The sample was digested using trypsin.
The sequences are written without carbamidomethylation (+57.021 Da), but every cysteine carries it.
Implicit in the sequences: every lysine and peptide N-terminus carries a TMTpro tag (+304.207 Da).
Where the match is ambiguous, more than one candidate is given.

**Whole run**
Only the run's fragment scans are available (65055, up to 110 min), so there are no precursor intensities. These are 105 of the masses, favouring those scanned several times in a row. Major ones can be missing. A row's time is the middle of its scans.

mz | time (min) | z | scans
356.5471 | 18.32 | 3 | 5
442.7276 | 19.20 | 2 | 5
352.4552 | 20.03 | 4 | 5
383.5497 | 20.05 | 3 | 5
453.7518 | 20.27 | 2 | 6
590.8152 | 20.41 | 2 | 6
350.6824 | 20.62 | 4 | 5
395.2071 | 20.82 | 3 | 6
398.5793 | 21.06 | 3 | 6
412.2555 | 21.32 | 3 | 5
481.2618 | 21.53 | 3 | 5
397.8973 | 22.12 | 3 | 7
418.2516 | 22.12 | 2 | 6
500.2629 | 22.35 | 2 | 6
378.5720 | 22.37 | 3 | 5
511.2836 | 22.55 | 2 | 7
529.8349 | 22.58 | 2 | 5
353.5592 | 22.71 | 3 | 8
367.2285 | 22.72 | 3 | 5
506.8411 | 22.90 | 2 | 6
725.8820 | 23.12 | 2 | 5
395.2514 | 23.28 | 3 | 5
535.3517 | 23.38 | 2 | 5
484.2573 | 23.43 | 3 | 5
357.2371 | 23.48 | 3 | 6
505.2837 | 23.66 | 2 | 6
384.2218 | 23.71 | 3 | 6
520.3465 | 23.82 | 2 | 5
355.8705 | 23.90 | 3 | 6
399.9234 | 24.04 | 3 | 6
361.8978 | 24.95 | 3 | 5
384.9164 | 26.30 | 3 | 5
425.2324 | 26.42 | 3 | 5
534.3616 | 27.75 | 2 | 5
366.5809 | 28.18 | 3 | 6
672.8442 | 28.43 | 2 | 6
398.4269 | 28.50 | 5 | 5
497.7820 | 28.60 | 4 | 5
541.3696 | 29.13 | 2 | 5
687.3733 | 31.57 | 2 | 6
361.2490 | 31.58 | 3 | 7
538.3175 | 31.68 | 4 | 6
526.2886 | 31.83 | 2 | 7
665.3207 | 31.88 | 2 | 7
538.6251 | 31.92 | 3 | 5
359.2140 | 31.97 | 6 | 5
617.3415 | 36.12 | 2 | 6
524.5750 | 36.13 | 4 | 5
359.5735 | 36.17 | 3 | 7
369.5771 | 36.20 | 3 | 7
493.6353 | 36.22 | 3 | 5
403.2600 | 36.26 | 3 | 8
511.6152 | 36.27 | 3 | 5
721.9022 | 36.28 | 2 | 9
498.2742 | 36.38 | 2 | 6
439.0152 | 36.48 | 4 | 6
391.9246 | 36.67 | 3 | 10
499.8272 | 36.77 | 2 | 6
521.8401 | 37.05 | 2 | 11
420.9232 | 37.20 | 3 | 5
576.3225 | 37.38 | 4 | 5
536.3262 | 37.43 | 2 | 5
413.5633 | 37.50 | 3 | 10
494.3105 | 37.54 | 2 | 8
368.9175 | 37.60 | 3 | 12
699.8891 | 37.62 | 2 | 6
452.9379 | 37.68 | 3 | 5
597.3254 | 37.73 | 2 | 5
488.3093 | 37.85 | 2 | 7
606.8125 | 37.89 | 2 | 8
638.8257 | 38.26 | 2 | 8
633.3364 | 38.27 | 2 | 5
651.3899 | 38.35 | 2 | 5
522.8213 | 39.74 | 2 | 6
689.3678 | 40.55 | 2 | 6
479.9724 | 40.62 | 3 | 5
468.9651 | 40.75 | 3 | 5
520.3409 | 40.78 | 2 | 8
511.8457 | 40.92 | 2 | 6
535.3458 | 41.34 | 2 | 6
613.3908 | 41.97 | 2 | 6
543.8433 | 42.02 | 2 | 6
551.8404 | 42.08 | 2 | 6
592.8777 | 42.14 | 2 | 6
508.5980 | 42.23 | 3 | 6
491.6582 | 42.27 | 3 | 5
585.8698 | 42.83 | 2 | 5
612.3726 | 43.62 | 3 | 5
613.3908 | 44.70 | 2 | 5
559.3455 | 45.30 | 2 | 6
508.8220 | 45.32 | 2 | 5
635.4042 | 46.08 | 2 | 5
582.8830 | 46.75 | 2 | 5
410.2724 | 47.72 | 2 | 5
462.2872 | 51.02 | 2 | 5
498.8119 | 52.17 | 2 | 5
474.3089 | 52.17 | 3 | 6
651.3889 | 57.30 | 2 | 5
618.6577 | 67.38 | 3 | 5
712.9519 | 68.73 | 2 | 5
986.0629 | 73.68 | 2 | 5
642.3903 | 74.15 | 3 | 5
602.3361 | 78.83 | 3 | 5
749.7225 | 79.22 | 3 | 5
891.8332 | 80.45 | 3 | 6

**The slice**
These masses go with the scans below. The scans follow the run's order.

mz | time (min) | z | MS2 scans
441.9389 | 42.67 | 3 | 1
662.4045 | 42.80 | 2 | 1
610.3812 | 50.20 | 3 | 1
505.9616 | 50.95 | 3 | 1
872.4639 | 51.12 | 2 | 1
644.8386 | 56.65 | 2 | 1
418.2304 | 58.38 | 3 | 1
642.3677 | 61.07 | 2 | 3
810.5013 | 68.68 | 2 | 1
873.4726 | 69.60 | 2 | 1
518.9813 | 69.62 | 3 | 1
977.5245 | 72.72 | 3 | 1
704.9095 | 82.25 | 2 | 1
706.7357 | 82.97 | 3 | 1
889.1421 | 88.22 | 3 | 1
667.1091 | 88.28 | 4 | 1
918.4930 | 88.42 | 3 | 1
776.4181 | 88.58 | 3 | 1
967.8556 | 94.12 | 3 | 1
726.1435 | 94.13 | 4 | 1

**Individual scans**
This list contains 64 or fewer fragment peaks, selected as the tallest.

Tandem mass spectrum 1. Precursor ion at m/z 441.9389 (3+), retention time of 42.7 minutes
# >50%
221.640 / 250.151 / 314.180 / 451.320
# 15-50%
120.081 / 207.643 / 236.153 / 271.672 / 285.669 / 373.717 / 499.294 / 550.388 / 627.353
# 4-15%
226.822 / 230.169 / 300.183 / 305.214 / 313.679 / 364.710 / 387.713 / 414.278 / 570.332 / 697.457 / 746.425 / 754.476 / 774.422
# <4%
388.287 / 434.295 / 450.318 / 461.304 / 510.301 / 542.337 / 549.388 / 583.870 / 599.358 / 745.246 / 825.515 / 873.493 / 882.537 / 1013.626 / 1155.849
ID: HGAGFVK
Match probability: 99%
Identified fragments: 451.32 y1, 550.39 y2, 697.46 y3, 754.48 y4, 825.52 y5, 882.54 y6, 221.64 b1 2+, 499.29 b2, 250.15 b2 2+, 570.33 b3, 285.67 b3 2+, 627.35 b4, 314.18 b4 2+, 774.42 b5, 387.71 b5 2+, 873.49 b6, 434.30 y1-NH3, 414.28 a1, 542.34 a3, 599.36 a4, 746.43 a5, 120.08 immonium F, 305.21 whole tag

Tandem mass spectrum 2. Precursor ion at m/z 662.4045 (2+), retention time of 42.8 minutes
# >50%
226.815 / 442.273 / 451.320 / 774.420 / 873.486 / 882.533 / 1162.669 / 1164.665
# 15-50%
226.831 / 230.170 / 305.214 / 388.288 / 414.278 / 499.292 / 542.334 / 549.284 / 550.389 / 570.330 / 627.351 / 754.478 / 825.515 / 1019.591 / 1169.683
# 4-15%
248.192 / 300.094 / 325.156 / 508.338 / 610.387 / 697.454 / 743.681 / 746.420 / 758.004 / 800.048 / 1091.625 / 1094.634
Same neutral mass as scan 1, at another charge and at about the same time. Recurring here: scan 1's b5, b6, y1, y2, y3, y4, y5 and y6.
ID: HGAGFVK
Match probability: 99%
Identified fragments: 451.32 y1, 550.39 y2, 697.45 y3, 754.48 y4, 825.52 y5, 882.53 y6, 442.27 b1, 499.29 b2, 570.33 b3, 627.35 b4, 774.42 b5, 873.49 b6, 414.28 a1, 542.33 a3, 746.42 a5, 305.21 whole tag

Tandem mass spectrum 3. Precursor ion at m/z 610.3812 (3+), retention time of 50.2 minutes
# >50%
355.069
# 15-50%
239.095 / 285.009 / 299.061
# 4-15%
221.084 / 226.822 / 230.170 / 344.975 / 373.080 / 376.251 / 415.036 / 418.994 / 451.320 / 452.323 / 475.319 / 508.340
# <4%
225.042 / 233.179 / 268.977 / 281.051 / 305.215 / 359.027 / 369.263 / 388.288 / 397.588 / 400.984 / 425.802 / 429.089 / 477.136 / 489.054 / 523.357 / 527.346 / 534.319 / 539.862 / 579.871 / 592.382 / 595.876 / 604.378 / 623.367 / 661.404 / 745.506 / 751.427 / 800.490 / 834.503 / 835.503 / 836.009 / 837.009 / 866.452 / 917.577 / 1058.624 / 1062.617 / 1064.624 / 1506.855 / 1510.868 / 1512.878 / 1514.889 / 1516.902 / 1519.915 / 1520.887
ID: KIIDQDGK
Match probability: 90%
Identified fragments: 451.32 y1, 508.34 y2, 623.37 y3, 751.43 y4, 866.45 y5, 369.26 b1 2+, 425.80 b2 2+, 539.86 b4 2+, 661.40 b6 2+, 604.38 precursor-H2O 3+, 305.22 whole tag

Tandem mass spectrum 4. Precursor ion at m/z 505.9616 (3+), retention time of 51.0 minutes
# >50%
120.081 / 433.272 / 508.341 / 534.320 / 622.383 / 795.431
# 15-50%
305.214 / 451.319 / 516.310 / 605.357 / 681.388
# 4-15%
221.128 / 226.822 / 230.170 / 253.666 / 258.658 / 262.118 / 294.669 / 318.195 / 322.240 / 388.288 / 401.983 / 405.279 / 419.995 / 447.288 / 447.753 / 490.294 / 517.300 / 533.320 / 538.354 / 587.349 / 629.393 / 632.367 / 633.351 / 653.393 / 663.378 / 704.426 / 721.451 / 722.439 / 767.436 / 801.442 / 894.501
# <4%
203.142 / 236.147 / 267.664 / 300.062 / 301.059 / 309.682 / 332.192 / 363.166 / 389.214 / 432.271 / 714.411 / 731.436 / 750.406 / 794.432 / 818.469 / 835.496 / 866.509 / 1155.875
ID: QTFNVNGK
Match probability: 99%
Identified fragments: 451.32 y1, 508.34 y2, 622.38 y3, 721.45 y4, 835.50 y5, 433.27 b1, 534.32 b2, 681.39 b3, 795.43 b4, 894.50 b5, 605.36 y3-NH3, 704.43 y4-NH3, 818.47 y5-NH3, 516.31 b2-H2O, 663.38 b3-H2O, 405.28 a1, 653.39 a3, 767.44 a4, 866.51 a5, 262.12 int(FN), 363.17 int(TFN), 120.08 immonium F, 305.21 whole tag

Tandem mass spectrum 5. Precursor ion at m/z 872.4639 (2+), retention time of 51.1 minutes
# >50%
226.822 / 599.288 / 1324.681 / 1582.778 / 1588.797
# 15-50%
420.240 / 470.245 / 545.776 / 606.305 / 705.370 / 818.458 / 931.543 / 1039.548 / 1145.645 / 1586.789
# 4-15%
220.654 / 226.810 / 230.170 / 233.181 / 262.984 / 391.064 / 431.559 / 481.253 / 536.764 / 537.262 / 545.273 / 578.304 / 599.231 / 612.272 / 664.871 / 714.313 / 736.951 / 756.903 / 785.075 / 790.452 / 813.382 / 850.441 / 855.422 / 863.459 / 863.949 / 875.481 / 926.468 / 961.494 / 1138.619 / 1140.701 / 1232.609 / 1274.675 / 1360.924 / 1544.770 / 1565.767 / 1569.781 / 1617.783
ID: DGEVIIVDEHTGR
Match probability: 99%
Identified fragments: 470.25 y4, 599.29 y5, 714.31 y6, 813.38 y7, 926.47 y8, 1039.55 y9, 1138.62 y10, 1324.68 y12, 420.24 b1, 606.31 b3, 705.37 b4, 818.46 b5, 931.54 b6, 1145.65 b8, 1274.68 b9, 578.30 a3, 863.46 precursor-H2O 2+, 863.95 precursor-NH3 2+

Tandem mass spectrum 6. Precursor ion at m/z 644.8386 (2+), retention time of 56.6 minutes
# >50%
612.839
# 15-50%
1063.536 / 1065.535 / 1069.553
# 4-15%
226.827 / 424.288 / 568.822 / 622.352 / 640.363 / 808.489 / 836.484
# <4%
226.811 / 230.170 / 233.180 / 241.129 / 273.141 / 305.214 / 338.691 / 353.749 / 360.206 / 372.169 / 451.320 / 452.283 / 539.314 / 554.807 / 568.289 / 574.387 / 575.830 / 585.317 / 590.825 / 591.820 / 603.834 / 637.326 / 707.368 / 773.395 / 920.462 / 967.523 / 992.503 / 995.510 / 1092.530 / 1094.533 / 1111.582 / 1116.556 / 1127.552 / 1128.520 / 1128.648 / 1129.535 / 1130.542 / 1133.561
ID: FSTPVMM[Oxidation]R
Match probability: 85%
Competing matches: FSTPVM[Oxidation]MR (5%)
Identified fragments (top candidate): 452.28 b1, 539.31 b2, 640.36 b3, 836.48 b5, 967.52 b6, 585.32 y5-CH4SO, 773.40 y7-CH4SO, 622.35 b3-H2O, 424.29 a1, 808.49 a5, 612.84 precursor-CH4SO 2+, 305.21 whole tag

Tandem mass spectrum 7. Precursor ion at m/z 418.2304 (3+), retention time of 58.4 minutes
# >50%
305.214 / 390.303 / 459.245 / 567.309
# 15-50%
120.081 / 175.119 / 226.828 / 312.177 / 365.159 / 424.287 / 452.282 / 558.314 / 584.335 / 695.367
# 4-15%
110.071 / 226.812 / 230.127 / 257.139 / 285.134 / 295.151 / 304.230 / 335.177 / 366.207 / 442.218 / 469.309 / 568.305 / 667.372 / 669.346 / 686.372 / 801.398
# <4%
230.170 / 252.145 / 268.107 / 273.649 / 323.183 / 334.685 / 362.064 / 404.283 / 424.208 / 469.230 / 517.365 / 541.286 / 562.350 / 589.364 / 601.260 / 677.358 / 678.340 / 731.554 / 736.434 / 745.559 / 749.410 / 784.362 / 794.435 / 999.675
ID: FDQVFHR
Match probability: 99%
Identified fragments: 175.12 y1, 312.18 y2, 459.25 y3, 230.13 y3 2+, 558.31 y4, 686.37 y5, 801.40 y6, 452.28 b1, 567.31 b2, 695.37 b3, 794.44 b4, 295.15 y2-NH3, 442.22 y3-NH3, 541.29 y4-NH3, 669.35 y5-NH3, 335.18 y5-NH3 2+, 677.36 b3-H2O, 678.34 b3-NH3, 424.29 a1, 667.37 a3, 257.14 int(FH-CO), 285.13 int(FH), 110.07 immonium H, 120.08 immonium F, 305.21 whole tag

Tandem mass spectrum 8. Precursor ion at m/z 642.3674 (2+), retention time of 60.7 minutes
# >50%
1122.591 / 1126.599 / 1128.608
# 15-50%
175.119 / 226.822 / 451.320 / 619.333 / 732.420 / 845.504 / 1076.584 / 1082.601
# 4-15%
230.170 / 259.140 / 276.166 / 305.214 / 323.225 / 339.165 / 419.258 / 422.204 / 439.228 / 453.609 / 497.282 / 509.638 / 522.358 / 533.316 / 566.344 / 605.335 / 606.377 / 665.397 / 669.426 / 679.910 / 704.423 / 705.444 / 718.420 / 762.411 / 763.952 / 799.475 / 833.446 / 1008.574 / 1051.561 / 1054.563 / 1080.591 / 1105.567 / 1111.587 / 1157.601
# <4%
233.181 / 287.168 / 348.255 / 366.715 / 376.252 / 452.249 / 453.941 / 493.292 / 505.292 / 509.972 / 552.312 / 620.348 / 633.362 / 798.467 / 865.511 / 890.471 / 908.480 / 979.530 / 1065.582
ID: AT[Formyl]NLLYTR
Match probability: 90%
Identified fragments: 175.12 y1, 276.17 y2, 439.23 y3, 552.31 y4, 665.40 y5, 908.48 y7, 376.25 b1, 505.29 b2, 619.33 b3, 732.42 b4, 845.50 b5, 1008.57 b6, 259.14 y2-NH3, 422.20 y3-NH3, 762.41 y6-NH3, 890.47 y7-H2O, 348.26 a1, 704.42 a4, 633.36 precursor-H2O 2+, 305.21 whole tag

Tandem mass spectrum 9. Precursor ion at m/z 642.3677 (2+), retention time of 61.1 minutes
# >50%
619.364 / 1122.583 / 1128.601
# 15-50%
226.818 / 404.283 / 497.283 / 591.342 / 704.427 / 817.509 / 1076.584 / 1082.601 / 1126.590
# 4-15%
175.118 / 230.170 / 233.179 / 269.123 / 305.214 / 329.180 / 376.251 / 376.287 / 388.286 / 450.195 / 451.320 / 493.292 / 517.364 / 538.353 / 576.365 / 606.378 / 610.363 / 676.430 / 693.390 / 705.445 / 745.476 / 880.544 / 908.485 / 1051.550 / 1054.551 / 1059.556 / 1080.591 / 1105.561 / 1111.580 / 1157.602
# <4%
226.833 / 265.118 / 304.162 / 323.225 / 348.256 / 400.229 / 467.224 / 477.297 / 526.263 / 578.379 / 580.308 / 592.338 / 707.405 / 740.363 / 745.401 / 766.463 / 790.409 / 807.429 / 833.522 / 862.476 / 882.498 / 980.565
The same precursor as scan 8 and at about the same time. A modification may sit on another residue here, which would move the fragments between the two sites. Shared peaks include scan 8's b1, y1 and y7.
ID: ATNLLYT[Formyl]R
Match probability: 90%
Identified fragments: 175.12 y1, 304.16 y2, 467.22 y3, 580.31 y4, 693.39 y5, 807.43 y6, 908.49 y7, 376.25 b1, 477.30 b2, 591.34 b3, 704.43 b4, 817.51 b5, 980.57 b6, 450.20 y3-NH3, 790.41 y6-NH3, 348.26 a1, 676.43 a4, 305.21 whole tag

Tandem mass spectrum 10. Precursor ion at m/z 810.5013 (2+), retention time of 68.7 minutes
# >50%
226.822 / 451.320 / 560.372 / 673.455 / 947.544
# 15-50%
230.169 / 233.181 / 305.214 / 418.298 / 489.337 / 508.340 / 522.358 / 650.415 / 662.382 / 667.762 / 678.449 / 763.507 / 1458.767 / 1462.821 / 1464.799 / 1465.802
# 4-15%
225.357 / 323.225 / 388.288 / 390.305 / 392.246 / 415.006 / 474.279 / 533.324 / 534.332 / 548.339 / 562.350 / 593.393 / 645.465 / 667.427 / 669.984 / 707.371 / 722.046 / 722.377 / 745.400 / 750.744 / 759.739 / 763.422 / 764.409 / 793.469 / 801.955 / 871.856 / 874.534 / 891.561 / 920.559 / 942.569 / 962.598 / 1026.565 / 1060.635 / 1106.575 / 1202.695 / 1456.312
ID: IAAIPGDGIGK
Match probability: 99%
Identified fragments: 451.32 y1, 508.34 y2, 678.45 y4, 793.47 y5, 947.54 y7, 474.28 y7 2+, 1060.64 y8, 1202.70 y10, 418.30 b1, 489.34 b2, 560.37 b3, 673.46 b4, 942.57 b7, 390.31 a1, 645.47 a4, 305.21 whole tag

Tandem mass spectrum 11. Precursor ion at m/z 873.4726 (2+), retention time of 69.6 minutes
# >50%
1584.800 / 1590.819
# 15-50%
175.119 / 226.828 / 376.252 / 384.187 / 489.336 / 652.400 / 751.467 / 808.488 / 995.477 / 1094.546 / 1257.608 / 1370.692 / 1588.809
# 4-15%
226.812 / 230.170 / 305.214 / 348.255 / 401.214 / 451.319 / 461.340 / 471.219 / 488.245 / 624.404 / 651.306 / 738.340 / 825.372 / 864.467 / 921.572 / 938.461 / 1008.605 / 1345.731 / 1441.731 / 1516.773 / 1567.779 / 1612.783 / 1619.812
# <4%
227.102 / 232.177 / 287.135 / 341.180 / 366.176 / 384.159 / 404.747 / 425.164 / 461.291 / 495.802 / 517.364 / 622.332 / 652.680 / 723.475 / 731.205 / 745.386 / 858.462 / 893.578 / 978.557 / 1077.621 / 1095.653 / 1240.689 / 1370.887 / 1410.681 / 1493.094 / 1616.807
ID: ALYVGISSYSPER
Match probability: 99%
Identified fragments: 175.12 y1, 401.21 y3, 488.25 y4, 651.31 y5, 738.34 y6, 825.37 y7, 938.46 y8, 995.48 y9, 1094.55 y10, 1257.61 y11, 1370.69 y12, 376.25 b1, 489.34 b2, 652.40 b3, 751.47 b4, 808.49 b5, 921.57 b6, 1008.61 b7, 1345.73 b10, 287.14 y2-NH3, 384.19 y3-NH3, 471.22 y4-NH3, 1077.62 b8-H2O, 1240.69 b9-H2O, 348.26 a1, 461.34 a2, 624.40 a3, 723.48 a4, 893.58 a6, 864.47 precursor-H2O 2+, 227.10 int(PE), 425.16 int(SSYS), 305.21 whole tag

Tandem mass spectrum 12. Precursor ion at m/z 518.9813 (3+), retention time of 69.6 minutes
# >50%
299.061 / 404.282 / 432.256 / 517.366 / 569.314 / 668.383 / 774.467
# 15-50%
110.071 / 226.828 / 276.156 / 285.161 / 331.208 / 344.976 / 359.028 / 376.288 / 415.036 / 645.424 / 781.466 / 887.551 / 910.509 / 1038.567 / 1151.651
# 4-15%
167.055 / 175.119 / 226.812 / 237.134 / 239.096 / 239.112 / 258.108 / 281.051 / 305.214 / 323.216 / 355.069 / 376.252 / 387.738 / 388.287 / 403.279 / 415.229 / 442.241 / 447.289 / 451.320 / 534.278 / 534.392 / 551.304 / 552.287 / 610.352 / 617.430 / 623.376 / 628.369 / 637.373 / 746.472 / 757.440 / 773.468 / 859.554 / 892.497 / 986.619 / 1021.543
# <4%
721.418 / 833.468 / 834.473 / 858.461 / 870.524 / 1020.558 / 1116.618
ID: VIQELVHTGVR
Match probability: 99%
Identified fragments: 175.12 y1, 331.21 y3, 432.26 y4, 569.31 y5, 285.16 y5 2+, 668.38 y6, 781.47 y7, 910.51 y8, 1038.57 y9, 1151.65 y10, 404.28 b1, 517.37 b2, 645.42 b3, 774.47 b4, 887.55 b5, 986.62 b6, 415.23 y4-NH3, 551.30 y5-H2O, 552.29 y5-NH3, 276.16 y5-H2O 2+, 892.50 y8-H2O, 1020.56 y9-H2O, 1021.54 y9-NH3, 757.44 b4-NH3, 870.52 b5-NH3, 376.29 a1, 617.43 a3, 746.47 a4, 859.55 a5, 237.13 int(VH), 239.11 int(HT), 258.11 int(QE), 110.07 immonium H, 305.21 whole tag

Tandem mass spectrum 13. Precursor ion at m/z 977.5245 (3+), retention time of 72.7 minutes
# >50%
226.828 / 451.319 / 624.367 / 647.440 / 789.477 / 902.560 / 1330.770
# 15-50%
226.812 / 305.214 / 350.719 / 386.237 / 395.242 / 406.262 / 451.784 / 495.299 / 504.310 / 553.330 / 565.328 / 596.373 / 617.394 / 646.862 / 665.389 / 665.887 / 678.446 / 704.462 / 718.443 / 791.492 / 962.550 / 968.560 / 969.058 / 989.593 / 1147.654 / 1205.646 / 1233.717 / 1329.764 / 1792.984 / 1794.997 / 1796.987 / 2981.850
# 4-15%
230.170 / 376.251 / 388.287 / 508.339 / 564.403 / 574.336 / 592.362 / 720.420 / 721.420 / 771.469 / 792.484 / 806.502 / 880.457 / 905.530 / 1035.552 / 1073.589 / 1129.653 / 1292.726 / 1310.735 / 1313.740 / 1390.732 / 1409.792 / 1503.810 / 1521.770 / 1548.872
ID: AQLTAISGTYVGQMDQGNSGPVK
Match probability: 99%
Identified fragments: 451.32 y1, 647.44 y3, 704.46 y4, 791.49 y5, 905.53 y6, 962.55 y7, 1205.65 y9, 1521.77 y12, 376.25 b1, 504.31 b2, 617.39 b3, 718.44 b4, 789.48 b5, 902.56 b6, 989.59 b7, 1147.65 b9, 1310.74 b10, 1409.79 b11, 1073.59 y8-NH3, 771.47 b5-H2O, 1129.65 b9-H2O, 1292.73 b10-H2O, 305.21 whole tag
Probable co-eluting peptide: TFAPPSEIQNLK (2+), giving 553.33 b2, 564.40 y2, 624.37 b3, 678.45 y3, 721.42 b4, 806.50 y4, 1329.76 y9

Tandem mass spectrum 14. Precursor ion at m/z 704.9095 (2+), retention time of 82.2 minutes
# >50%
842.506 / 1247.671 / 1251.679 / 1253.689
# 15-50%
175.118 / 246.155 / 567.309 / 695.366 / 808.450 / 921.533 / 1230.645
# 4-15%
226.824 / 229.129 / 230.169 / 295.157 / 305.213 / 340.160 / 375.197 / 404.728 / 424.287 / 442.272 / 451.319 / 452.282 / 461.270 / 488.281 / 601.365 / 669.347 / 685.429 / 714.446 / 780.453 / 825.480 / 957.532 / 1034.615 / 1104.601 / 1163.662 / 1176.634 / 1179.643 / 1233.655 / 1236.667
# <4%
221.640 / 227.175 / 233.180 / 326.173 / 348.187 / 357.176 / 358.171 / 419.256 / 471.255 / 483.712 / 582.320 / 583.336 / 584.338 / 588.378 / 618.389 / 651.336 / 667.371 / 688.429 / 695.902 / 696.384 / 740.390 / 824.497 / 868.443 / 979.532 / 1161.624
ID: FDQLLLEAR
Match probability: 99%
Identified fragments: 175.12 y1, 246.16 y2, 375.20 y3, 488.28 y4, 601.37 y5, 714.45 y6, 842.51 y7, 957.53 y8, 452.28 b1, 567.31 b2, 695.37 b3, 808.45 b4, 921.53 b5, 1034.62 b6, 1163.66 b7, 229.13 y2-NH3, 358.17 y3-NH3, 471.26 y4-NH3, 584.34 y5-NH3, 824.50 y7-H2O, 825.48 y7-NH3, 424.29 a1, 667.37 a3, 780.45 a4, 695.90 precursor-H2O 2+, 227.18 int(LL), 357.18 int(DQL), 305.21 whole tag
Probable co-eluting peptide: NYSAQEAFDMGMVNAVVPHK (4+), giving 451.32 y1, 582.32 b2, 588.38 y2, 669.35 b3, 685.43 y3, 740.39 b4, 868.44 b5

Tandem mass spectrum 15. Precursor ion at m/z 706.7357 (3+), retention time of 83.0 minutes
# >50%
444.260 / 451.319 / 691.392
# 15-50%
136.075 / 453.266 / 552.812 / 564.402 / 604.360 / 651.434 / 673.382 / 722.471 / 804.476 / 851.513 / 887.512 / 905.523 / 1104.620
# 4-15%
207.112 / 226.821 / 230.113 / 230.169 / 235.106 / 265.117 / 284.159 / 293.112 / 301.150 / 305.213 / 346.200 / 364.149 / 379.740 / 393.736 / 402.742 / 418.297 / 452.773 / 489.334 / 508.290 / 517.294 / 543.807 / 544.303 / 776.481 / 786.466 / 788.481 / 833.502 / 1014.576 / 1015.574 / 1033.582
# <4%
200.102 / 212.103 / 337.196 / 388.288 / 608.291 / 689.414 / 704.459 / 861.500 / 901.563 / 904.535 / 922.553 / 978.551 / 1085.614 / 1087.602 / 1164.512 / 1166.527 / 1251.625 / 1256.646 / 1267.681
ID: LADSLTQAYEASIK
Match probability: 65%
Competing matches: IADSLTQAYEASIK (35%)
Identified fragments (top candidate): 451.32 y1, 564.40 y2, 651.43 y3, 722.47 y4, 851.51 y5, 1014.58 y6, 1085.61 y7, 418.30 b1, 489.33 b2, 604.36 b3, 691.39 b4, 804.48 b5, 905.52 b6, 1033.58 b7, 1104.62 b8, 1267.68 b9, 704.46 y4-H2O, 833.50 y5-H2O, 673.38 b4-H2O, 786.47 b5-H2O, 887.51 b6-H2O, 1015.57 b7-H2O, 776.48 a5, 200.10 int(QA), 207.11 int(AY-CO), 212.10 int(TQ-H2O), 230.11 int(TQ), 235.11 int(AY), 265.12 int(YE-CO), 293.11 int(YE), 301.15 int(TQA), 364.15 int(AYE), 136.08 immonium Y, 305.21 whole tag

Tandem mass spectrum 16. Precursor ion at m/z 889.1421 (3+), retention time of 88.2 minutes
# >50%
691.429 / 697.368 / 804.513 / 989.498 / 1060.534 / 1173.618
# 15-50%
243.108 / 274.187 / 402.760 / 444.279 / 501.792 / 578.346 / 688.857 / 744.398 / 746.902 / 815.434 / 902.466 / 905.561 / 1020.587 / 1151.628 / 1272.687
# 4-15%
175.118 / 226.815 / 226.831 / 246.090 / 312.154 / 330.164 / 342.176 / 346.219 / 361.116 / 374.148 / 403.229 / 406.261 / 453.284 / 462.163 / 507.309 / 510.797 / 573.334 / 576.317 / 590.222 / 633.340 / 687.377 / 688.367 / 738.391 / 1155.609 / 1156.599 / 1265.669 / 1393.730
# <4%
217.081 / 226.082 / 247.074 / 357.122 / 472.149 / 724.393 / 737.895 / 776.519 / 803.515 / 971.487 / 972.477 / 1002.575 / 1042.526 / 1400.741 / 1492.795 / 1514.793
ID: TTALLTDMNQVLASSAGNAVEVR
Match probability: 99%
Identified fragments: 175.12 y1, 274.19 y2, 403.23 y3, 573.33 y5, 687.38 y6, 744.40 y7, 815.43 y8, 902.47 y9, 989.50 y10, 1060.53 y11, 1173.62 y12, 1272.69 y13, 1400.74 y14, 1514.79 y15, 406.26 b1, 507.31 b2, 578.35 b3, 691.43 b4, 804.51 b5, 905.56 b6, 1020.59 b7, 1151.63 b8, 1265.67 b9, 1393.73 b10, 1492.80 b11, 971.49 y10-H2O, 972.48 y10-NH3, 1042.53 y11-H2O, 1155.61 y12-H2O, 1156.60 y12-NH3, 1002.58 b7-H2O, 776.52 a5, 217.08 int(TD), 243.11 int(NQ), 246.09 int(MN), 247.07 int(DM), 312.15 int(LTD-H2O), 330.16 int(LTD), 342.18 int(NQV), 361.12 int(DMN), 374.15 int(MNQ), 462.16 int(TDMN)

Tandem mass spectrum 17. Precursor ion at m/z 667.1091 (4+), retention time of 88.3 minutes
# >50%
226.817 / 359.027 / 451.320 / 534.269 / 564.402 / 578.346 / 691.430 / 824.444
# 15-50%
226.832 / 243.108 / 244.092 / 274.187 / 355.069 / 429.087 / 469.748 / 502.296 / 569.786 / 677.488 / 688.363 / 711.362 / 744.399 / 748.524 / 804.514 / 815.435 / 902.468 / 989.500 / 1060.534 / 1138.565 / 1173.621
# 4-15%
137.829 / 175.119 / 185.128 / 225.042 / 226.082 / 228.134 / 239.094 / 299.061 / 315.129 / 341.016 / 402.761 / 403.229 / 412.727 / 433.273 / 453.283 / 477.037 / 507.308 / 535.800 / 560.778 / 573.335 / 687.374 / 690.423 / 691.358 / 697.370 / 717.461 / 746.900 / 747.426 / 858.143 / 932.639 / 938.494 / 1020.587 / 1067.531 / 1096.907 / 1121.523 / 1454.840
Same neutral mass as scan 16, in a different charge state and at about the same time. The peaks in common include scan 16's y5, y6, y7, y8, y9, y10, y11 and y12.
ID: TTALLTDMNQVLASSAGNAVEVR
Match probability: 99%
Identified fragments: 175.12 y1, 274.19 y2, 403.23 y3, 502.30 y4, 573.34 y5, 687.37 y6, 744.40 y7, 815.44 y8, 902.47 y9, 989.50 y10, 1060.53 y11, 1173.62 y12, 507.31 b2, 578.35 b3, 691.43 b4, 804.51 b5, 1020.59 b7, 243.11 int(AGN)
Probable co-eluting peptide: QYDINEAIALLK (3+), giving 451.32 y1, 564.40 y2, 677.49 y3, 711.36 b3, 748.52 y4, 824.44 b4, 932.64 y6, 938.49 b5, 1067.53 b6, 1138.57 b7

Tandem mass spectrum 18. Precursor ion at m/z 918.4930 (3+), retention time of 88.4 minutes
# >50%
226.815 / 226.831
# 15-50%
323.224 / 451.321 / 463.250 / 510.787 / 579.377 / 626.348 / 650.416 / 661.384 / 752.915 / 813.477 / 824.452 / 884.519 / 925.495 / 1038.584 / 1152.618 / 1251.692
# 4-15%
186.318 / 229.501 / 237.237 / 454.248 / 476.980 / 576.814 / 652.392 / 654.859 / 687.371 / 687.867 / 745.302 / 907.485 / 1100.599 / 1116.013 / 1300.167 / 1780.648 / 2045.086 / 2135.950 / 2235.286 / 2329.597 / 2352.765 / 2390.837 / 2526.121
ID: DQLYTLNVGTLMSEAYAQK
Match probability: 99%
Identified fragments: 451.32 y1, 579.38 y2, 650.42 y3, 813.48 y4, 884.52 y5, 1100.60 y7, 661.38 b3, 824.45 b4, 925.50 b5, 1038.58 b6, 1152.62 b7, 1251.69 b8, 907.49 b5-H2O

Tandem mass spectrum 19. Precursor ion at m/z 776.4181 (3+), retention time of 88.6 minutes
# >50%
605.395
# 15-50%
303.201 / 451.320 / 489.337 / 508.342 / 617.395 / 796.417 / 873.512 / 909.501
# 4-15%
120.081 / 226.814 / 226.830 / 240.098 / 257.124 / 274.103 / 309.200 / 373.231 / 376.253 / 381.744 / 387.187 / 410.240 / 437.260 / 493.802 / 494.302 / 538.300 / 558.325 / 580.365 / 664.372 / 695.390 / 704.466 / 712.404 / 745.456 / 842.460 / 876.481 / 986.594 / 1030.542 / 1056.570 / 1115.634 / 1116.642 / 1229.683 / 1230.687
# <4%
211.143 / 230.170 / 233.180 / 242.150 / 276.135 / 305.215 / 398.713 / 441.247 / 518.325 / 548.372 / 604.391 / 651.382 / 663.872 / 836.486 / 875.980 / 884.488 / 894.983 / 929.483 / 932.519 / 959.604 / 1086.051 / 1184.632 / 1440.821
ID: VNYDIFQLTSFDEK
Match probability: 99%
Identified fragments: 451.32 y1, 580.37 y2, 695.39 y3, 842.46 y4, 929.48 y5, 1030.54 y6, 518.33 b2, 796.42 b4, 909.50 b5, 1056.57 b6, 1184.63 b7, 120.08 immonium F, 305.22 whole tag

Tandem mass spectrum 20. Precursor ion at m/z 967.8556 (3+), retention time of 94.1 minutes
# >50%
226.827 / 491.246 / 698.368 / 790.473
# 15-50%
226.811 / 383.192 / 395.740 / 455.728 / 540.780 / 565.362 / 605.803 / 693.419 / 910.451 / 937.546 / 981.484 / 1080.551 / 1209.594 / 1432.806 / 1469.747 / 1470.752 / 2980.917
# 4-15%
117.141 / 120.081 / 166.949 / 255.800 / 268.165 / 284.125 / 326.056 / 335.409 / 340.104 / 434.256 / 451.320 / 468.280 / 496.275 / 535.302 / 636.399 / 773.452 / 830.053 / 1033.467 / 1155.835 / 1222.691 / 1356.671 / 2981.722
ID: ETYPDAVEFLPLGDLFPGANK
Match probability: 99%
Identified fragments: 451.32 y1, 565.36 y2, 636.40 y3, 693.42 y4, 790.47 y5, 395.74 y5 2+, 937.55 y6, 1432.81 y11, 773.45 y12 2+, 434.26 b1, 535.30 b2, 698.37 b3, 910.45 b5, 981.48 b6, 1080.55 b7, 1209.59 b8, 1356.67 b9, 1469.75 b10, 268.17 int(PLG), 284.13 int(PDA), 383.19 int(PDAV), 496.28 int(PLGDL), 120.08 immonium F, 1470.75 b10 M+1

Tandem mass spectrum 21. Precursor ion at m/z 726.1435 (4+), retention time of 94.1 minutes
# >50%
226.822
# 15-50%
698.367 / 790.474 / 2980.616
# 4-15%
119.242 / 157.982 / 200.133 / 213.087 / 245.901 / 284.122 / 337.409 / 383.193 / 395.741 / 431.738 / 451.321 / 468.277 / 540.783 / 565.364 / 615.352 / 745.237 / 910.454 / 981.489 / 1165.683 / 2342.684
The same neutral mass as scan 20, in a different charge state and at about the same time. Recurring here: scan 20's b3, b5, b6, y1, y2, y5 and y5 2+.
ID: ETYPDAVEFLPLGDLFPGANK
Match probability: 90%
Identified fragments: 451.32 y1, 565.36 y2, 790.47 y5, 395.74 y5 2+, 698.37 b3, 910.45 b5, 981.49 b6, 284.12 int(PDA), 383.19 int(PDAV)

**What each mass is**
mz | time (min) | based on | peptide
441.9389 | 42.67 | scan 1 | HGAGFVK
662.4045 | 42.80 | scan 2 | HGAGFVK
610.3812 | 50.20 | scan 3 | KIIDQDGK
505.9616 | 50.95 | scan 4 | QTFNVNGK
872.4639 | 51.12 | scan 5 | DGEVIIVDEHTGR
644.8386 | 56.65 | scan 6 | FSTPVMM[Oxidation]R (site uncertain)
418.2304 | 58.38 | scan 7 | FDQVFHR
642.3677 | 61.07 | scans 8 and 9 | AT[Formyl]NLLYTR
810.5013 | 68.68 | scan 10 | IAAIPGDGIGK
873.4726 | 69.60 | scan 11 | ALYVGISSYSPER
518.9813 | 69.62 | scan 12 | VIQELVHTGVR
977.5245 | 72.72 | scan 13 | AQLTAISGTYVGQMDQGNSGPVK
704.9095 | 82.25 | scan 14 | FDQLLLEAR
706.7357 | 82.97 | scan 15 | LADSLTQAYEASIK (I or L uncertain)
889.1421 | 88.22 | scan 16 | TTALLTDMNQVLASSAGNAVEVR
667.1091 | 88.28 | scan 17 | TTALLTDMNQVLASSAGNAVEVR
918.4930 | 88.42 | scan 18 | DQLYTLNVGTLMSEAYAQK
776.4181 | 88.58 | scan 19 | VNYDIFQLTSFDEK
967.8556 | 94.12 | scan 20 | ETYPDAVEFLPLGDLFPGANK
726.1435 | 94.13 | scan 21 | ETYPDAVEFLPLGDLFPGANK